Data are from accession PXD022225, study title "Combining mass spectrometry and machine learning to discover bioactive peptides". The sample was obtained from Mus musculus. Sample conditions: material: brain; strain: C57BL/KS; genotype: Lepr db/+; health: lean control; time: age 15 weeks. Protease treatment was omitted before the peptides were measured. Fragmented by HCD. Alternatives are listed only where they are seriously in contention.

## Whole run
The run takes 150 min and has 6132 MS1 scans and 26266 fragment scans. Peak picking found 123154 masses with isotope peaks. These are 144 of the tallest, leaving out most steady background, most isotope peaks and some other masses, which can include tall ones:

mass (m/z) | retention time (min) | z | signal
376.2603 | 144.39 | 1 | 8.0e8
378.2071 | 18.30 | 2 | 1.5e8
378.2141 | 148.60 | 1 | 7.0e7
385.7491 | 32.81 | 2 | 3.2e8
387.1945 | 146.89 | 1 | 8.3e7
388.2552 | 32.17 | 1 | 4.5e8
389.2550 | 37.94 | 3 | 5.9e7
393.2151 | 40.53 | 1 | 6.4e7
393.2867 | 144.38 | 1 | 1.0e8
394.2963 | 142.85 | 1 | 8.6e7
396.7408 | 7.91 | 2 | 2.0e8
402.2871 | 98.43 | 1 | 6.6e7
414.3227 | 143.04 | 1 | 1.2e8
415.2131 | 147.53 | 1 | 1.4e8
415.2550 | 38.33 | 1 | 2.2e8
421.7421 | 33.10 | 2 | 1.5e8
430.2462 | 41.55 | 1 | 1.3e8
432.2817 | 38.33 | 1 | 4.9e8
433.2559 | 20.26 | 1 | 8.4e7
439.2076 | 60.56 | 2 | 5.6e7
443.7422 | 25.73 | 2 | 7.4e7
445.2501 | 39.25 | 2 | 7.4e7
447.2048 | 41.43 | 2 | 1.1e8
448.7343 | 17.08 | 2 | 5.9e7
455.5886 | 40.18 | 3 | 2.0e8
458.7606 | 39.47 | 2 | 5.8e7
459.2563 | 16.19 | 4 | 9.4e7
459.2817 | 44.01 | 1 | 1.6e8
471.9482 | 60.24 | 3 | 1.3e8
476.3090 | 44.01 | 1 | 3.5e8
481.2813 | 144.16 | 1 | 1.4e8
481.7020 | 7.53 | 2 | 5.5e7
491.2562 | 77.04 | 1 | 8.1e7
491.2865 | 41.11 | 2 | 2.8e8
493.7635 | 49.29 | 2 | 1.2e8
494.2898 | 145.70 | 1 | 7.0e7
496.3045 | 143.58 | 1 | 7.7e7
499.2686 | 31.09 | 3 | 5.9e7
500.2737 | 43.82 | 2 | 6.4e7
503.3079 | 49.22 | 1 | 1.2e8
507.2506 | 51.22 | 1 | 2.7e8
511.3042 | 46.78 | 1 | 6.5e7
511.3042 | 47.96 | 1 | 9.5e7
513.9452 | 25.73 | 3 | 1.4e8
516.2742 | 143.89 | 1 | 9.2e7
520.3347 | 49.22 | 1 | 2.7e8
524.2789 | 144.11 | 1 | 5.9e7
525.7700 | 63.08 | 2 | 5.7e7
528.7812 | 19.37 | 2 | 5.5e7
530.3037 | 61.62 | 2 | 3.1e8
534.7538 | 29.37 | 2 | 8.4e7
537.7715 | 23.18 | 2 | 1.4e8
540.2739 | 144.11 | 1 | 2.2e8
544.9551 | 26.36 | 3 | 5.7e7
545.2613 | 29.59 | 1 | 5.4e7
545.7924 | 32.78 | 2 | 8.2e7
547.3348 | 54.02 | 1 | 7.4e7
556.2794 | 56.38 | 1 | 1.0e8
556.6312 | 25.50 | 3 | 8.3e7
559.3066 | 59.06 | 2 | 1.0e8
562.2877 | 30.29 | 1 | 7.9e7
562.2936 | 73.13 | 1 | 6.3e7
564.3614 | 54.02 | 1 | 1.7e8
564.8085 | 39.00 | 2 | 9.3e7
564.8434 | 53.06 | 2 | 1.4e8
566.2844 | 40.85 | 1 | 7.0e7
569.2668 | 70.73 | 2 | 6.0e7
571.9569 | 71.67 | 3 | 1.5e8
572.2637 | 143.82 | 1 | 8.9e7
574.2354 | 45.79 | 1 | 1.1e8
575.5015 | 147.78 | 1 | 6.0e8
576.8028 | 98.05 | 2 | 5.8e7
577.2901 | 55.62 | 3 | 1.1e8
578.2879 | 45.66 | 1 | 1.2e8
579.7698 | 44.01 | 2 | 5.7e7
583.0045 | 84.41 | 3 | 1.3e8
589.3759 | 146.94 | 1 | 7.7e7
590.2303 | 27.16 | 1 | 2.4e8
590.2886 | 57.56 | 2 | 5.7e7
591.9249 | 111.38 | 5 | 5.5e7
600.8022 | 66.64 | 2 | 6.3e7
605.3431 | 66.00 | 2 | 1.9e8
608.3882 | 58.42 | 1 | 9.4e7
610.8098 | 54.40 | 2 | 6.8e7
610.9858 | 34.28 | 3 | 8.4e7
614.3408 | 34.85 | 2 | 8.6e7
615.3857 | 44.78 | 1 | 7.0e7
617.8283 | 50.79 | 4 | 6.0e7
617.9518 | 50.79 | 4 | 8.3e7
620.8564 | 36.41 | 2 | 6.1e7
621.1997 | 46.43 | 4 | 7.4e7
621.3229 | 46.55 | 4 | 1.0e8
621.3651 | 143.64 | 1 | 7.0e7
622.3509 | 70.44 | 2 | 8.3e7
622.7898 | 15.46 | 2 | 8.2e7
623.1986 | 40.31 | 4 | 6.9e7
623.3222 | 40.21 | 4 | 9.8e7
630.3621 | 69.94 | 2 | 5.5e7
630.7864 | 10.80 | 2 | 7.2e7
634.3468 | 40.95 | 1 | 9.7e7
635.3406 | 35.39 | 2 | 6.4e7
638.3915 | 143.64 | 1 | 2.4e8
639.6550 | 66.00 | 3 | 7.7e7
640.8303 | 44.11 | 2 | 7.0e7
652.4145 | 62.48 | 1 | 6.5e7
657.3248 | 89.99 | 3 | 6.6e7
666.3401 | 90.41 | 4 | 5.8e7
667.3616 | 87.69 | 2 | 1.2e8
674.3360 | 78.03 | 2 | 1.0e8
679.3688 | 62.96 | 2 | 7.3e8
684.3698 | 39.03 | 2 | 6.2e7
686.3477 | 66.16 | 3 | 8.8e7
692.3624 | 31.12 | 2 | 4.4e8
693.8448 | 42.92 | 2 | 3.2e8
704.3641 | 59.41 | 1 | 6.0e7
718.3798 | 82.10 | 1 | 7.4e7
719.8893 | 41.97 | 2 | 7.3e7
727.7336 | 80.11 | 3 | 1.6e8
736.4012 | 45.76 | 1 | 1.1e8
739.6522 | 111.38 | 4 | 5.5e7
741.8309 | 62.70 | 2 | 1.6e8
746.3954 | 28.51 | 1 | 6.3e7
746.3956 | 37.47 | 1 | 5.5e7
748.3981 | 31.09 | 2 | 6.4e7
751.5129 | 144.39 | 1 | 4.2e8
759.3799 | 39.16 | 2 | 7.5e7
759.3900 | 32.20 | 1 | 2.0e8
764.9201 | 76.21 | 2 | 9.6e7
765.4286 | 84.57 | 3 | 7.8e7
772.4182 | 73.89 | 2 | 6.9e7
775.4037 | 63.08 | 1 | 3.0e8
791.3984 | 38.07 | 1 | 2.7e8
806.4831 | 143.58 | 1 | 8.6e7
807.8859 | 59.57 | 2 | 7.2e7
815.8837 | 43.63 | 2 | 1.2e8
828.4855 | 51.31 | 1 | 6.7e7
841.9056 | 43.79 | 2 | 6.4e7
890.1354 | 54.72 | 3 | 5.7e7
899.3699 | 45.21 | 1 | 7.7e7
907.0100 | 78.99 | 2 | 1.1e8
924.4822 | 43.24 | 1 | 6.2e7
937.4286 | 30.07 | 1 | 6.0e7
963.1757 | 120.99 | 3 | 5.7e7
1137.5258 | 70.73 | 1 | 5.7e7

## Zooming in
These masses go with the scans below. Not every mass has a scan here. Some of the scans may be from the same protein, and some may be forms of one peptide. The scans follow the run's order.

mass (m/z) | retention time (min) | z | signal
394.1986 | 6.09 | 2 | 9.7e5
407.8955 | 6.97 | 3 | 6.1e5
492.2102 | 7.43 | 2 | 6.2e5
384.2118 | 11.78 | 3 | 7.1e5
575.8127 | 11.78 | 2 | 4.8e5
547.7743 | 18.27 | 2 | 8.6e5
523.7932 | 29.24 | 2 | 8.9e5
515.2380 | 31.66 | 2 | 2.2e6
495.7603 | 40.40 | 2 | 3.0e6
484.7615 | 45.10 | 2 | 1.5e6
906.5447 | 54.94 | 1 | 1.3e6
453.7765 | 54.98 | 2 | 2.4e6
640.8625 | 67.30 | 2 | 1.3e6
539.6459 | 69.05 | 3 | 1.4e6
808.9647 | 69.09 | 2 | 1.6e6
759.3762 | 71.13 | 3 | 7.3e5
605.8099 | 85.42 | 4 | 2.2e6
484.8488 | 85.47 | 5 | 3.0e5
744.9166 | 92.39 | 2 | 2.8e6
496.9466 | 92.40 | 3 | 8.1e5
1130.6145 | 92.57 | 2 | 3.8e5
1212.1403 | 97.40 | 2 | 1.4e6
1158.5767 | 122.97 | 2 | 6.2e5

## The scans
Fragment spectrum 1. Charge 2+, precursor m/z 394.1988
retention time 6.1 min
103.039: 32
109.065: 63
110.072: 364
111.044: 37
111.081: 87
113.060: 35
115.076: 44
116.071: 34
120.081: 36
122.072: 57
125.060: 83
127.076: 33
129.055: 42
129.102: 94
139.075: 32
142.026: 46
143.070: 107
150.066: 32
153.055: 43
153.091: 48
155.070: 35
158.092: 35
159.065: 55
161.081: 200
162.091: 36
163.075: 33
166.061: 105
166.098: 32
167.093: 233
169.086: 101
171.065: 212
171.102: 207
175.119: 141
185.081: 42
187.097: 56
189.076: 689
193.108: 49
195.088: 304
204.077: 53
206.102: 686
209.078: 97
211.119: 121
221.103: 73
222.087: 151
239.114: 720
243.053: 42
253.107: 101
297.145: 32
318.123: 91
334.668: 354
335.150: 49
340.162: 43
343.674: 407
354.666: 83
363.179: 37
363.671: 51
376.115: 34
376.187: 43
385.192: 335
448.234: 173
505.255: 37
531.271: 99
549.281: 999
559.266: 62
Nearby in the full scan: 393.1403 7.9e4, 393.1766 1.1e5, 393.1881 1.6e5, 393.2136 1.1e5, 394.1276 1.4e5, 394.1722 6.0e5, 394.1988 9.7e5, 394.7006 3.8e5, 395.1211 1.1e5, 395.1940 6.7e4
Assignment: none found

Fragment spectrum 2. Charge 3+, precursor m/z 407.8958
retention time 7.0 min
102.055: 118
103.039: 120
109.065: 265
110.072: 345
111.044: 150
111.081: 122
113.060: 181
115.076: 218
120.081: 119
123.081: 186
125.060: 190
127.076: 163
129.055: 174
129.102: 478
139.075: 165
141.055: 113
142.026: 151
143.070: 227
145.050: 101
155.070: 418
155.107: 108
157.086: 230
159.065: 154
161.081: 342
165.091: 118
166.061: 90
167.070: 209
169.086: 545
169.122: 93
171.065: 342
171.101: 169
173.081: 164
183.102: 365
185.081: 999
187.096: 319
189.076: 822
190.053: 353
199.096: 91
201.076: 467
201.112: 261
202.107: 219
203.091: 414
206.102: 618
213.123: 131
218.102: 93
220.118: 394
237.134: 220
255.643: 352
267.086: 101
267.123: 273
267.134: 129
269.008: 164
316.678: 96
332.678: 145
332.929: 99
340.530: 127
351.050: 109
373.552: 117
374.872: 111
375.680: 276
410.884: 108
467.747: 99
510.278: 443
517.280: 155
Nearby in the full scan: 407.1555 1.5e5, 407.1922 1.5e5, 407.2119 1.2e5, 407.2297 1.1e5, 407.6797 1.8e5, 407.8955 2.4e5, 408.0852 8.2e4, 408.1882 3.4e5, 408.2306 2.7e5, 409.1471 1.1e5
Assignment: not identified

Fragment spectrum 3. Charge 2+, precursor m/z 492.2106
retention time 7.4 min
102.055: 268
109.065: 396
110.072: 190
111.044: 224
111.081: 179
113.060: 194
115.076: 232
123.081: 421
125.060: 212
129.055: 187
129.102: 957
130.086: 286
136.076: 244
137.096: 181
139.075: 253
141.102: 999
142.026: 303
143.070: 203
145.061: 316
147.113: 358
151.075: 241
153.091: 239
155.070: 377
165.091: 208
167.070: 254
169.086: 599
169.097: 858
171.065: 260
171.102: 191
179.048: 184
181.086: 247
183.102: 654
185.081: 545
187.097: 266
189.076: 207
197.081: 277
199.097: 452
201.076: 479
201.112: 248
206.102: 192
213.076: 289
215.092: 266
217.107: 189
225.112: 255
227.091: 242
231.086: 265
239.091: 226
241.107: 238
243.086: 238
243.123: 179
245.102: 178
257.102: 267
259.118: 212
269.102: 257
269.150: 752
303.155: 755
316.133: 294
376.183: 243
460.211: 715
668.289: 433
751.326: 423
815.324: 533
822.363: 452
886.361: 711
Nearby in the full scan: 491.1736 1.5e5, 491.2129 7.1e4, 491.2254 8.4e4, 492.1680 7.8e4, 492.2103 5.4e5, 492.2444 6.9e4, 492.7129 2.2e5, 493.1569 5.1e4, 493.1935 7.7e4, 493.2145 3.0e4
Assignment: PAM[Oxidation]YENDK - 0.99
Protein: Cytochrome b-c1 complex subunit 8 (Uqcrq, Q9CQ69)
What each peak is:
ion	m/z
imm E	102.055
y1-H2O	129.102
y1-NH3	130.086
imm Y	136.076
a2	141.102
y1	147.113
b2	169.097
b3	316.133
y3	376.183
p-CH4SO(2+)	460.211
y5	668.289
y6-CH4SO	751.326
y6	815.324
y7-CH4SO	822.363
y7	886.361

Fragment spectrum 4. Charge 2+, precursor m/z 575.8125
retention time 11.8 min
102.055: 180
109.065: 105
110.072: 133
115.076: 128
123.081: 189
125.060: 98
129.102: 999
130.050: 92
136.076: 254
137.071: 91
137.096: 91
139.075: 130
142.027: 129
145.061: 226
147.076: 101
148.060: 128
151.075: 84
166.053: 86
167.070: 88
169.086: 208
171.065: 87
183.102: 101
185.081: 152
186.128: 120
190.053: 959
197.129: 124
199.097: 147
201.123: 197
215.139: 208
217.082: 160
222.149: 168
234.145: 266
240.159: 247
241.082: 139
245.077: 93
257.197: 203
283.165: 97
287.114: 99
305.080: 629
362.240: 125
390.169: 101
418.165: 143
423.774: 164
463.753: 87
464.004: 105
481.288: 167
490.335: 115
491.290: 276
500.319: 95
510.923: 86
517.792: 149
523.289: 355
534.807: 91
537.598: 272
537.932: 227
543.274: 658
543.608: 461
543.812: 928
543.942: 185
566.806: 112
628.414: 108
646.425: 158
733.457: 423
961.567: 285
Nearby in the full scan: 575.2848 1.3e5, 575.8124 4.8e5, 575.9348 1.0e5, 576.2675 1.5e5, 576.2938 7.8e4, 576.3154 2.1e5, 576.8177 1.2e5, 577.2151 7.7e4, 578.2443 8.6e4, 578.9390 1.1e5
Assignment: [Acetyl]-M[Oxidation]DLSGVKKKS - 0.99
Protein: RNA-binding protein with serine-rich domain 1 (Rnps1, Q99M28)
What each peak is:
ion	m/z
b1	190.053
y2	234.145
b2-CH4SO	241.082
b2	305.080
y3	362.240
a3	390.169
b3	418.165
y8(2+)	423.774
y9(2+)	481.288
y4	490.335
b9(2+)	523.289
p-CH4SO(2+)	543.812
p-H2O(2+)	566.806
y6-H2O	628.414
y6	646.425
y7	733.457
y9	961.567

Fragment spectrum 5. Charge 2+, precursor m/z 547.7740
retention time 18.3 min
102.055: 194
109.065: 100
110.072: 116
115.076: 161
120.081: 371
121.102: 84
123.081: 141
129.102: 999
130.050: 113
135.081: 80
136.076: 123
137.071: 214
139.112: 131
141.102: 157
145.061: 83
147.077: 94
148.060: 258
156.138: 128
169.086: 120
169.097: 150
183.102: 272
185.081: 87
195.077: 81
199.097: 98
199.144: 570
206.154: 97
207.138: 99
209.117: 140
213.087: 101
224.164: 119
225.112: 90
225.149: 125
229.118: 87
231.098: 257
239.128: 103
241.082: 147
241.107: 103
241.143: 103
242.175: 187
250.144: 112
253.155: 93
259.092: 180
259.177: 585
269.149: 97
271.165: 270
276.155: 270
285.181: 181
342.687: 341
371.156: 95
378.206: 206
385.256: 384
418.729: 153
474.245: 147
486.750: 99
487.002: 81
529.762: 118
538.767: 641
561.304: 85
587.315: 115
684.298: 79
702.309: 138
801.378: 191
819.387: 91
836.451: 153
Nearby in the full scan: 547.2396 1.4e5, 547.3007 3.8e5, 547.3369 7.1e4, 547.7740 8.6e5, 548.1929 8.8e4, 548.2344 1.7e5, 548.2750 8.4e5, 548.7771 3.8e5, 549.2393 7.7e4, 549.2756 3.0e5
Assignment: EEFDKAVKE - 0.90
Protein: Thioredoxin domain-containing protein 17 (Txndc17, Q9CQM5)
What each peak is:
ion	m/z
a1	102.055
imm F	120.081
y1-H2O	130.050
y1	148.060
a2	231.098
b2-H2O	241.082
b2	259.092
y2	276.155
y7(2+)	418.729
b8(2+)	474.245
p-H2O(2+)	538.767
b6-H2O	702.309
b7-H2O	801.378
b7	819.387
y7	836.451

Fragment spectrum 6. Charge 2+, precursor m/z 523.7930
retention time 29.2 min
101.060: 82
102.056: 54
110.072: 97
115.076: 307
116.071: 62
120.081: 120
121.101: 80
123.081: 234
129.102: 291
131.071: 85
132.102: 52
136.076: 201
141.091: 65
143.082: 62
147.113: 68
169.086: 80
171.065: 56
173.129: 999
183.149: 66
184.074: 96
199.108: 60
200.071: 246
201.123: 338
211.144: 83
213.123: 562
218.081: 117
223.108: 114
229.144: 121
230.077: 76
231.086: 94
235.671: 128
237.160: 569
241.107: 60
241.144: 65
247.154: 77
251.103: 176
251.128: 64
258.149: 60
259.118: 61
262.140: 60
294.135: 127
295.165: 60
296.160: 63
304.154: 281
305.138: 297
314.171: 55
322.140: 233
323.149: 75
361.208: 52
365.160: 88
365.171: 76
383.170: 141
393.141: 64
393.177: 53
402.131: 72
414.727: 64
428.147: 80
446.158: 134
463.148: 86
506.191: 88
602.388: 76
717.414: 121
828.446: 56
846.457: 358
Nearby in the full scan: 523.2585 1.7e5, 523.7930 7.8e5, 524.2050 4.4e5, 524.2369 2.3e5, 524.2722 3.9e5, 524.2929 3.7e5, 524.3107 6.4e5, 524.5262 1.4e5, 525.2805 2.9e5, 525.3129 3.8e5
Assignment: SLEDLKVDK - 0.99
Protein: Syntenin-1 (Sdcbp, O08992)
What each peak is:
ion	m/z
imm E	102.056
y1-H2O	129.102
y1	147.113
a2	173.129
b2	201.123
y2	262.140
y3	361.208
y7-H2O(2+)	414.727
y5	602.388
y6	717.414
y7-H2O	828.446
y7	846.457

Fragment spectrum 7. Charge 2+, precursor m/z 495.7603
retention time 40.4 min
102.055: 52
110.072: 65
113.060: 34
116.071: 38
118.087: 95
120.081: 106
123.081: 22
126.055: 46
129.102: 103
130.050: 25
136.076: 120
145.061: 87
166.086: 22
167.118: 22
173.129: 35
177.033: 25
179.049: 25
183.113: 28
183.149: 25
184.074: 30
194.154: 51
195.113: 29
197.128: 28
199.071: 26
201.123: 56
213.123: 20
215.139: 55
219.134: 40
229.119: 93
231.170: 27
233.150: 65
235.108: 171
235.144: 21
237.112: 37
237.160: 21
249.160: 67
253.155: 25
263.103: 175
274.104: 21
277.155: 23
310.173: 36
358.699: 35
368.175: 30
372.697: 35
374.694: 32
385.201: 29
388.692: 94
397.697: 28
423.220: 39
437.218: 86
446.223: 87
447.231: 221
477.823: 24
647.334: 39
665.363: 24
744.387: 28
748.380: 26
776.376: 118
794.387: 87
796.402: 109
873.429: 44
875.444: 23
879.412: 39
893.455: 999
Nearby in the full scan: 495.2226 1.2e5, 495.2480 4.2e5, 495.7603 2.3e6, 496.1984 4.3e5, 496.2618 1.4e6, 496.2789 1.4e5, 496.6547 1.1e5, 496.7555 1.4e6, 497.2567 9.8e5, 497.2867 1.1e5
Assignment: PPMRVYEV - 0.90
Protein: NADH dehydrogenase [ubiquinone] flavoprotein 2, mitochondrial (Ndufv2, Q9D6J6)
What each peak is:
ion	m/z
imm E	102.055
y1	118.087
imm Y	136.076
a2	167.118
b2	195.113
y2-H2O	229.119
b6(2+)	372.697
PMR internal	385.201
b7(2+)	437.218
y7(2+)	447.231
PMRVY internal	647.334
y5	665.363
b6	744.387
PMRVYE internal	776.376
y6	796.402
b7	873.429
y7-H2O	875.444
y7	893.455

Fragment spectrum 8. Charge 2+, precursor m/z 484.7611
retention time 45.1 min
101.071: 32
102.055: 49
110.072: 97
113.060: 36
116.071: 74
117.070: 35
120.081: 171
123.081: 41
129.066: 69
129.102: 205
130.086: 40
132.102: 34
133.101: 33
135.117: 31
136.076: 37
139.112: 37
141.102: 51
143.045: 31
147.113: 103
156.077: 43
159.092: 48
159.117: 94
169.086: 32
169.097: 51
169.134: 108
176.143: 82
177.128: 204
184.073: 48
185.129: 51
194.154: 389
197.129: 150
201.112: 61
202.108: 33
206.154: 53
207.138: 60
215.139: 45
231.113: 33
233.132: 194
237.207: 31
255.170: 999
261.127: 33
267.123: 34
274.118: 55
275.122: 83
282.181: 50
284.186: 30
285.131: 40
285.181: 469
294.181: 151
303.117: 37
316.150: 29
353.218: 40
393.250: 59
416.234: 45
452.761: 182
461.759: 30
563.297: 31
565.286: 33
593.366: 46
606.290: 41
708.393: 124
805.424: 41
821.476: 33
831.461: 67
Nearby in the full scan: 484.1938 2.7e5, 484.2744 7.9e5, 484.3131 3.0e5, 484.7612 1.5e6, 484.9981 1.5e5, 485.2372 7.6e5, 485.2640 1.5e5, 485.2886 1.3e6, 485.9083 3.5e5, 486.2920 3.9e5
Assignment: M[Oxidation]LDTVVFK - 0.99
Protein: 26S proteasome non-ATPase regulatory subunit 14 (Psmd14, O35593)
What each peak is:
ion	m/z
imm F	120.081
y1-H2O	129.102
y1-NH3	130.086
y1	147.113
b2-CH4SO	197.129
a2	233.132
b2	261.127
y2	294.181
y3	393.250
p-CH4SO(2+)	452.761
y5	593.366
y6	708.393
y7	821.476

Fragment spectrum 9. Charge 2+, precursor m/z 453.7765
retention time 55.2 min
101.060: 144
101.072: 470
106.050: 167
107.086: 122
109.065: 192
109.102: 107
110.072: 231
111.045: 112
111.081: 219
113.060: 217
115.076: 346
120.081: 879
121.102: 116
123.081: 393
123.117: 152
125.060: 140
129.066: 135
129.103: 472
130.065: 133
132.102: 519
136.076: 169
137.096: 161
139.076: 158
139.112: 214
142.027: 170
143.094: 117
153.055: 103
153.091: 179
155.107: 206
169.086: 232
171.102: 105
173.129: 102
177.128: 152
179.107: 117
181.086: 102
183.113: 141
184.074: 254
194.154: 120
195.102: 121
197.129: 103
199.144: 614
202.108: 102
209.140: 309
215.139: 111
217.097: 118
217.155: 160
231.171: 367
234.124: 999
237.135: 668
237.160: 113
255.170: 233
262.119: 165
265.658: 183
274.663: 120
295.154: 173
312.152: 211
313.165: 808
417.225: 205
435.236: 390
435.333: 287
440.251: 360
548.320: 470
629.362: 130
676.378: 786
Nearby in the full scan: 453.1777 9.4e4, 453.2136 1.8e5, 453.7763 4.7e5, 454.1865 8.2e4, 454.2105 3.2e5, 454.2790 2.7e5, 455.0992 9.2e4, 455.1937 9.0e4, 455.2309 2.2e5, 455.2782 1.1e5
Assignment: HVPTLQVL - 0.85 or other - 0.15
What each peak is:
ion	m/z
imm Q	101.072
imm H	110.072
y1	132.102
a2	209.140
y2	231.171
b2	237.135
b5-H2O(2+)	265.658
b5(2+)	274.663
b4-H2O	417.225
b4	435.236
PTLQ internal	440.251
b5	548.320
b6	676.378

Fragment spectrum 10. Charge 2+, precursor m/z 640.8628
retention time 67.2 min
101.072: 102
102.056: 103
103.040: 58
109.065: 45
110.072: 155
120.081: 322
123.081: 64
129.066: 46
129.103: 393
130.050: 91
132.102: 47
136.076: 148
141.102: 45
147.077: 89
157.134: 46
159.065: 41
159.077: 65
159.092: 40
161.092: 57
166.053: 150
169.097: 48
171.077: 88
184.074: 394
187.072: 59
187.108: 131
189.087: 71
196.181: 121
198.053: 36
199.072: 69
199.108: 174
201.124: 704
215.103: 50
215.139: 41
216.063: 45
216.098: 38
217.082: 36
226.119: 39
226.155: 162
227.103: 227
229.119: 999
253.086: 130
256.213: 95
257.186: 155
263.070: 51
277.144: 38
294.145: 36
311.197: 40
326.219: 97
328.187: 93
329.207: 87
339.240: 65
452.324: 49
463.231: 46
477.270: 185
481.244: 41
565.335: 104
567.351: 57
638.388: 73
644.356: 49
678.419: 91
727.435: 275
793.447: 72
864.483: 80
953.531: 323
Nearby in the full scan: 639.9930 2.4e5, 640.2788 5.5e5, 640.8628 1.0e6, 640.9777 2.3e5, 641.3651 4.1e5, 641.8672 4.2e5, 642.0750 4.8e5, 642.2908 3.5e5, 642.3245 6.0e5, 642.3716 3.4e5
Assignment: unknown

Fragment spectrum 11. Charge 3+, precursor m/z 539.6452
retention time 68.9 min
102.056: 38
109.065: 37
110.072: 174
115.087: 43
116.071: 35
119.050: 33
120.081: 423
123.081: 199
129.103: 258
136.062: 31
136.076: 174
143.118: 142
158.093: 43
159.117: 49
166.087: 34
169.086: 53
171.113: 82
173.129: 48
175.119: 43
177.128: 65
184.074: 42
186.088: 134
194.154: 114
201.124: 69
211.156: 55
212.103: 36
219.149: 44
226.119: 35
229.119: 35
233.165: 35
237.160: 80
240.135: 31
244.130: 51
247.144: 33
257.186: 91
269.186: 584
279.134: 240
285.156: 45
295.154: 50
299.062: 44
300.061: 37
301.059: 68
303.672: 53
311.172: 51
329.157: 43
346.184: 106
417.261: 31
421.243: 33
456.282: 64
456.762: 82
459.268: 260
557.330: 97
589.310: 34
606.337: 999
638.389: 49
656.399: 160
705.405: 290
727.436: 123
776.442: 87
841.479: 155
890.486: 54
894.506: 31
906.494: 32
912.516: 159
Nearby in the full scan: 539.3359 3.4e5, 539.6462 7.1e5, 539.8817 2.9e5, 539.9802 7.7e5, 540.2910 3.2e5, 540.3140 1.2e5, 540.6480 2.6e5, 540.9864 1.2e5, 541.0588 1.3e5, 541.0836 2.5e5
Assignment: KDIVTVANAVFLRNG - 0.99
Protein: Glia-derived nexin (Serpine2, Q07235)
What each peak is:
ion	m/z
imm F	120.081
VA-CO internal	143.118
AN-CO internal	158.093
VA internal	171.113
VT-CO internal	173.129
AN internal	186.088
VT internal	201.124
VF-CO internal	219.149
b2-H2O	226.119
DI internal	229.119
b2	244.130
VF internal	247.144
VAN internal	285.156
y5(2+)	303.672
y3-NH3	329.157
y3	346.184
FLR internal	417.261
b8(2+)	421.243
b4	456.282
b9(2+)	456.762
y4	459.268
b5	557.330
y5-NH3	589.310
y5	606.337
b6-H2O	638.389
b6	656.399
y6	705.405
b7	727.436
y7	776.442
b8	841.479
y8	890.486
b9-H2O	894.506
b9	912.516

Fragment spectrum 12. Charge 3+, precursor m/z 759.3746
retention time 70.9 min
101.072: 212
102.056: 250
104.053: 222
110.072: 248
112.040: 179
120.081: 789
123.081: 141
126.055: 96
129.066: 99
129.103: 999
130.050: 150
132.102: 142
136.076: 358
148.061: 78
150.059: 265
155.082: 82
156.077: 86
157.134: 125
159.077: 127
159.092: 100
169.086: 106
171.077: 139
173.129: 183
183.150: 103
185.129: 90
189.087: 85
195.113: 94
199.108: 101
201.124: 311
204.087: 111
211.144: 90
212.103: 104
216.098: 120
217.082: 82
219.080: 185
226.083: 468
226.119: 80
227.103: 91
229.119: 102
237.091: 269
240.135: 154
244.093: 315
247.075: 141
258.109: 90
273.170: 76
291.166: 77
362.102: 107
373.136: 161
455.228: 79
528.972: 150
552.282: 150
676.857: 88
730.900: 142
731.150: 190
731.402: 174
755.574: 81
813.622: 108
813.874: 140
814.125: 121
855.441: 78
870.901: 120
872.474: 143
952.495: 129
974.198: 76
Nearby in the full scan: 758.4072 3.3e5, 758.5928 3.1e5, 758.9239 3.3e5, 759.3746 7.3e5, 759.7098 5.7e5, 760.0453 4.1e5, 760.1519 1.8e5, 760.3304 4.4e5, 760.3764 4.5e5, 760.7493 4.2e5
Assignment: [Acetyl]-SNEPPPPYPGGPTAPLLEEKSG - 0.90
Protein: Cell death-inducing p53-target protein 1 (Cdip1, Q9DB75)
What each peak is:
ion	m/z
a1	102.056
b1	130.050
imm Y	136.076
PGG internal	212.103
a2	216.098
b2-H2O	226.083
b2	244.093
y3	291.166
b3	373.136
PPPY internal	455.228
PPPPY internal	552.282
y14(2+)	676.857
y17(2+)	855.441
y8	872.474
y19(2+)	952.495

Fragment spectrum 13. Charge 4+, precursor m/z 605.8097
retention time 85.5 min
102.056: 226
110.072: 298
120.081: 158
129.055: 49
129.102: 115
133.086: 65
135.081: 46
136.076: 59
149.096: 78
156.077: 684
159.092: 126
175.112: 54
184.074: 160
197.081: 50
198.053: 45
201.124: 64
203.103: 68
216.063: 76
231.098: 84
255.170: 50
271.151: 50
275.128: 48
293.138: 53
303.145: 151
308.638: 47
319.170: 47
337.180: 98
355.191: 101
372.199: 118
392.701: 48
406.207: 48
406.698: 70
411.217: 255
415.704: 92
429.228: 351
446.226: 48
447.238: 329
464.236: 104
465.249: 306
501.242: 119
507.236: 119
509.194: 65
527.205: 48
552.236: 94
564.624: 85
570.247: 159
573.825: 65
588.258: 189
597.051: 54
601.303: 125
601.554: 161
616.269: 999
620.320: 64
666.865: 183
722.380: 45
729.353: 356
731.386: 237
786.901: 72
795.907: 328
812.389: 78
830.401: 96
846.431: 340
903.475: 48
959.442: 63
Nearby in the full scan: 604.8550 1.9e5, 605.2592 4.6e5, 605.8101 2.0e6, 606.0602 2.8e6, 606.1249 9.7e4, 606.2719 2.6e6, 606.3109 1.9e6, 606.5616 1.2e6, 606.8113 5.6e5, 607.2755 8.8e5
Assignment: RNTEDLTEEWLREKLGFFH - 0.99
Protein: Glia maturation factor beta (Gmfb, Q9CQI3)
What each peak is:
ion	m/z
imm E	102.056
imm H	110.072
imm F	120.081
y1	156.077
imm W	159.092
TE-CO internal	203.103
TE internal	231.098
b2	271.151
y2	303.145
b5(2+)	308.638
b3	372.199
b7-H2O(2+)	406.698
b7(2+)	415.704
LGFF internal	465.249
b4	501.242
y4	507.236
y13(3+)	564.624
y9(2+)	573.825
p-H2O(4+)	601.303
p-NH3(4+)	601.554
b5	616.269
y5	620.320
y10(2+)	666.865
y11-H2O(2+)	722.380
b6	729.353
y11(2+)	731.386
y12-H2O(2+)	786.901
y12(2+)	795.907
b7-H2O	812.389
b7	830.401
y13(2+)	846.431
b8	959.442

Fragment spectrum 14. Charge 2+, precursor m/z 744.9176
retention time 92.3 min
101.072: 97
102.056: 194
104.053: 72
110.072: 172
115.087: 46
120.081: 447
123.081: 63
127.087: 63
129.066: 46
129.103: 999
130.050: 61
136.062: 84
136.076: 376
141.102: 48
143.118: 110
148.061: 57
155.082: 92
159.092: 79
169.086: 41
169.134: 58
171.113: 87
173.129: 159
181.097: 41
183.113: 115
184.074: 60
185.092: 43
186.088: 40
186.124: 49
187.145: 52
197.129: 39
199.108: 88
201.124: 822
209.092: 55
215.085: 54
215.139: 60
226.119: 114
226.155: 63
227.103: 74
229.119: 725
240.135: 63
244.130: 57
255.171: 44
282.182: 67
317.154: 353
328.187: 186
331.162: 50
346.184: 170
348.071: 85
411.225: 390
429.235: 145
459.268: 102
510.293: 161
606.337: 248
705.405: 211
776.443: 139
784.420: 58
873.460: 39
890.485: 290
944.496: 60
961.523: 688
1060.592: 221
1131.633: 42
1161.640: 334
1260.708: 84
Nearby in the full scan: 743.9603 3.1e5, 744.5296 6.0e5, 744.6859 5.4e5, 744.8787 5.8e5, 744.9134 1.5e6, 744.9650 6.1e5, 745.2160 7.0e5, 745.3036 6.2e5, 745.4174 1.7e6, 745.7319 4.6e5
Against scan 11, the neutral mass is about 128.09 Da lighter. The peaks in common include that scan's y3, y4, y5, y6, y7 and y8. Moved by the same mass: scan 11's b4 to 328.187 (b3 here), b5 to 429.235 (b4 here), b9 to 784.420 (b8 here).
Assignment: DIVTVANAVFLRNG - 0.99
Protein: Glia-derived nexin (Serpine2, Q07235)
What each peak is:
ion	m/z
imm F	120.081
VA-CO internal	143.118
VA internal	171.113
AN internal	186.088
a2	201.124
b2	229.119
b3	328.187
y3	346.184
b4-H2O	411.225
b4	429.235
y4	459.268
b5-H2O	510.293
y5	606.337
y6	705.405
y7	776.443
b8	784.420
y8-NH3	873.460
y8	890.485
y9-NH3	944.496
y9	961.523
y10	1060.592
y11	1161.640
y12	1260.708

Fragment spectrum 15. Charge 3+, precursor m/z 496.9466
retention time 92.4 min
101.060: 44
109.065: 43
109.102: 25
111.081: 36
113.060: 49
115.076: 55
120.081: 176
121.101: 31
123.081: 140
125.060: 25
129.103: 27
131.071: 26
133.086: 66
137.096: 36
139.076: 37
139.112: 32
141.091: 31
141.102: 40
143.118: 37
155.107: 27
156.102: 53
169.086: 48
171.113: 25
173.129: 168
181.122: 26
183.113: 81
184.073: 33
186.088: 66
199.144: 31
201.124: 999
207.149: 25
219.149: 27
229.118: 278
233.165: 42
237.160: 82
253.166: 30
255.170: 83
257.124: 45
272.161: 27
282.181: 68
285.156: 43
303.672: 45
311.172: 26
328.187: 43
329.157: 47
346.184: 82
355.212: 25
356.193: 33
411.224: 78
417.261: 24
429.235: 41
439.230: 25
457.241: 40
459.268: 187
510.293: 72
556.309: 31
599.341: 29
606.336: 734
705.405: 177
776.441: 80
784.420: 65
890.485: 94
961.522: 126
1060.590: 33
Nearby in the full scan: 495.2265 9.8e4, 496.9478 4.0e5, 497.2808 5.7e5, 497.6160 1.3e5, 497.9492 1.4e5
Same neutral mass as scan 14, at another charge and at about the same time. Shared peaks include that scan's y3, y4, y5, y6, y7, y8, y9 and y10.
Assignment: DIVTVANAVFLRNG - 0.99
Protein: Glia-derived nexin (Serpine2, Q07235)
What each peak is:
ion	m/z
imm F	120.081
VA-CO internal	143.118
VA internal	171.113
AN internal	186.088
a2	201.124
b2	229.118
ANA internal	257.124
TVA internal	272.161
VAN internal	285.156
y5(2+)	303.672
b3	328.187
y3-NH3	329.157
y3	346.184
VANA internal	356.193
b4-H2O	411.224
FLR internal	417.261
b4	429.235
y4	459.268
b5-H2O	510.293
b6	599.341
y5	606.336
y6	705.405
y7	776.441
b8	784.420
y8	890.485
y9	961.522
y10	1060.590

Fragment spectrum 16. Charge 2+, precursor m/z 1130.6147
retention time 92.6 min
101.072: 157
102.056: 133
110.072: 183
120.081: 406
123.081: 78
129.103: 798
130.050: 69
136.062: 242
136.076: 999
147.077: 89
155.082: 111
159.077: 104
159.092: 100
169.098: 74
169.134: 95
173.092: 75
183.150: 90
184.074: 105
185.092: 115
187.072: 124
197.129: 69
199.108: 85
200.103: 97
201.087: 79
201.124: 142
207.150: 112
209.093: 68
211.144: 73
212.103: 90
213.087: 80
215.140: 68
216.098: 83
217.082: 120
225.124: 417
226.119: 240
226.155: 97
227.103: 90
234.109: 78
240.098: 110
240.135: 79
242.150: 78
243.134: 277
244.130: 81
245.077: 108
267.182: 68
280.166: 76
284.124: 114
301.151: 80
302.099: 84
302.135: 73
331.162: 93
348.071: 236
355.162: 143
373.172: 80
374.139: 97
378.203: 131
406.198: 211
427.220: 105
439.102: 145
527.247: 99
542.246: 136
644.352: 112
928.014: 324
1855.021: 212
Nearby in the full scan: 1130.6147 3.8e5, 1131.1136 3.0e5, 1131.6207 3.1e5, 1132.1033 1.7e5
Assignment: [Acetyl]-SLYPSLEDLKVDKVIQAQTA - 0.60 or other - 0.40
Protein: Syntenin-1 (Sdcbp, O08992), if the peptide is right
What each peak is:
ion	m/z
imm Q	101.072
a1	102.056
b1	130.050
imm Y	136.076
y2-H2O	173.092
a2	215.140
b2-H2O	225.124
b2	243.134
y3-H2O	301.151
y3-NH3	302.135
y4-NH3	373.172
a3	378.203
b3	406.198
PSLE internal	427.220
PSLED internal	542.246
b11(2+)	644.352
y17(2+)	928.014
y17	1855.021

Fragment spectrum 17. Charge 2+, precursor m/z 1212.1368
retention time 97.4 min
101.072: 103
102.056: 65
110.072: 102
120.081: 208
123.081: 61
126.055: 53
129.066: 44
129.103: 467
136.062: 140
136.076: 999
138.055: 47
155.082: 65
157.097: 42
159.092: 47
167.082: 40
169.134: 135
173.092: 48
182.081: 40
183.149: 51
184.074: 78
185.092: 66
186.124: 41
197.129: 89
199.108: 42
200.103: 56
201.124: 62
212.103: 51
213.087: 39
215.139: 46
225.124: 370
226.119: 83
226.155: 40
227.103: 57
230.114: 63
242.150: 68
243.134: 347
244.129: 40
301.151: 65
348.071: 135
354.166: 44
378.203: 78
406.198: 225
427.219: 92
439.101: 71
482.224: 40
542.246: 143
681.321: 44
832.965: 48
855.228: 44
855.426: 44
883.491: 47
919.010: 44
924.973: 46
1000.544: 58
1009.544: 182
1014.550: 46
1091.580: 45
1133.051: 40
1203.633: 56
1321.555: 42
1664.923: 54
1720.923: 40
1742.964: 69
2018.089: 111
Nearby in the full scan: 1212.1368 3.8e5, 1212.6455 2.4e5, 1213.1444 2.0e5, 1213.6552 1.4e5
Assignment: [Acetyl]-SLYPSLEDLKVDKVIQAQTAY - 0.90
Protein: Syntenin-1 (Sdcbp, O08992)
What each peak is:
ion	m/z
imm Q	101.072
a1	102.056
imm Y	136.076
TA-H2O internal	155.082
PS-CO internal	157.097
PS-H2O internal	167.082
TA internal	173.092
y1	182.081
PS internal	185.092
QA internal	200.103
SL internal	201.124
QT-H2O internal	212.103
a2	215.139
b2-H2O	225.124
QT internal	230.114
IQ internal	242.150
b2	243.134
DK internal	244.129
AQT internal	301.151
y3	354.166
a3	378.203
b3	406.198
PSLE internal	427.219
y4	482.224
PSLED internal	542.246
y6	681.321
y18-H2O(2+)	1000.544
y18(2+)	1009.544
p-NH3(2+)	1203.633
y15	1720.923
b15	1742.964
y18	2018.089

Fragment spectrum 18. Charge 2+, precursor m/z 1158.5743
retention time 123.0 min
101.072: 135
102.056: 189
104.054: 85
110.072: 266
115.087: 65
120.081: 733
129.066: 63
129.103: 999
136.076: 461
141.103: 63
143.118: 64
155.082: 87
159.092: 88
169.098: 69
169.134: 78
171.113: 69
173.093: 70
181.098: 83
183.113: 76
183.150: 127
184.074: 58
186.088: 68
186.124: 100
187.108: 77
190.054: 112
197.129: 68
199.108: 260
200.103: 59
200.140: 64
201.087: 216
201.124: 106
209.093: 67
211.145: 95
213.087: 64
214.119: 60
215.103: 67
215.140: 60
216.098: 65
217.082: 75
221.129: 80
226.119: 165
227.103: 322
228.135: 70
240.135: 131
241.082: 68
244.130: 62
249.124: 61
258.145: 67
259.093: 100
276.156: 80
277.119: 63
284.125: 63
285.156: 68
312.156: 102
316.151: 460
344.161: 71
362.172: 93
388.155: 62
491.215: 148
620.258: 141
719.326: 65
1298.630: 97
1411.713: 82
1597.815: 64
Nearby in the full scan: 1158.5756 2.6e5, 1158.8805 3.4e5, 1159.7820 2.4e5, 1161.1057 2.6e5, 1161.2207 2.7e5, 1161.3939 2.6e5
Assignment: [Acetyl]-ATFEEVSVLGFEEFDKAVKE - 0.90
Protein: Thioredoxin domain-containing protein 17 (Txndc17, Q9CQM5)
What each peak is:
ion	m/z
imm E	102.056
imm F	120.081
a2	187.108
b2	215.103
y2-H2O	258.145
y2	276.156
EVS internal	316.151
b3-H2O	344.161
b3	362.172
b4	491.215
b5	620.258
b6	719.326
y11	1298.630
y12	1411.713
y14	1597.815

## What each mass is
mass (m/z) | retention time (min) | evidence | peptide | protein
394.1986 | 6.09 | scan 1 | not assigned | -
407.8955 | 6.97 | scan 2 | not assigned | -
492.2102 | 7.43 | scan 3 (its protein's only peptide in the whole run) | PAM[Oxidation]YENDK | Uqcrq (rests on one peptide)
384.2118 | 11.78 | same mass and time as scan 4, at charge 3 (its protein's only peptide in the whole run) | [Acetyl]-M[Oxidation]DLSGVKKKS | Rnps1 (rests on one peptide)
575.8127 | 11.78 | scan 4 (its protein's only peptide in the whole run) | [Acetyl]-M[Oxidation]DLSGVKKKS | Rnps1 (rests on one peptide)
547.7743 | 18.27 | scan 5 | EEFDKAVKE | Txndc17
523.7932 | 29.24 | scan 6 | SLEDLKVDK | Sdcbp
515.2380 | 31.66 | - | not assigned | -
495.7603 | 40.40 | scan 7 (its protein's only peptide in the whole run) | PPMRVYEV | Ndufv2 (rests on one peptide)
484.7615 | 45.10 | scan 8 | M[Oxidation]LDTVVFK | Psmd14
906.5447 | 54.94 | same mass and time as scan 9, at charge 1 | HVPTLQVL | -
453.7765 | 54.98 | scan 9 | HVPTLQVL | -
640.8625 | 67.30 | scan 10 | not assigned | -
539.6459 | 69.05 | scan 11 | KDIVTVANAVFLRNG | Serpine2
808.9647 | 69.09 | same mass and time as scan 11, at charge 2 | KDIVTVANAVFLRNG | Serpine2
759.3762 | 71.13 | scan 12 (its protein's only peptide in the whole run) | [Acetyl]-SNEPPPPYPGGPTAPLLEEKSG | Cdip1 (rests on one peptide)
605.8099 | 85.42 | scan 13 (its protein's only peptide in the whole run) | RNTEDLTEEWLREKLGFFH | Gmfb (rests on one peptide)
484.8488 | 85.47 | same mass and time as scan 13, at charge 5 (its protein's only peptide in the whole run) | RNTEDLTEEWLREKLGFFH | Gmfb (rests on one peptide)
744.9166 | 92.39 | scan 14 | DIVTVANAVFLRNG | Serpine2
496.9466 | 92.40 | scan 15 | DIVTVANAVFLRNG | Serpine2
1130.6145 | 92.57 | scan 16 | [Acetyl]-SLYPSLEDLKVDKVIQAQTA (uncertain) | Sdcbp, if the peptide is right
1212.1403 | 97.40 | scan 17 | [Acetyl]-SLYPSLEDLKVDKVIQAQTAY | Sdcbp
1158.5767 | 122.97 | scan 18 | [Acetyl]-ATFEEVSVLGFEEFDKAVKE | Txndc17

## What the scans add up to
- Scans 5 and 18: 2 peptides of Thioredoxin domain-containing protein 17 (Txndc17, Q9CQM5). These scans cover residues 2-21 of its 123 residues.
- Scans 6 and 17: 2 peptides of Syntenin-1 (Sdcbp, O08992). These scans cover residues 2-22 of its 299 residues. Scan 16 may belong here too.
- Scans 11, 14 and 15: 2 peptides of Glia-derived nexin (Serpine2, Q07235). These scans cover residues 105-119 of its 397 residues.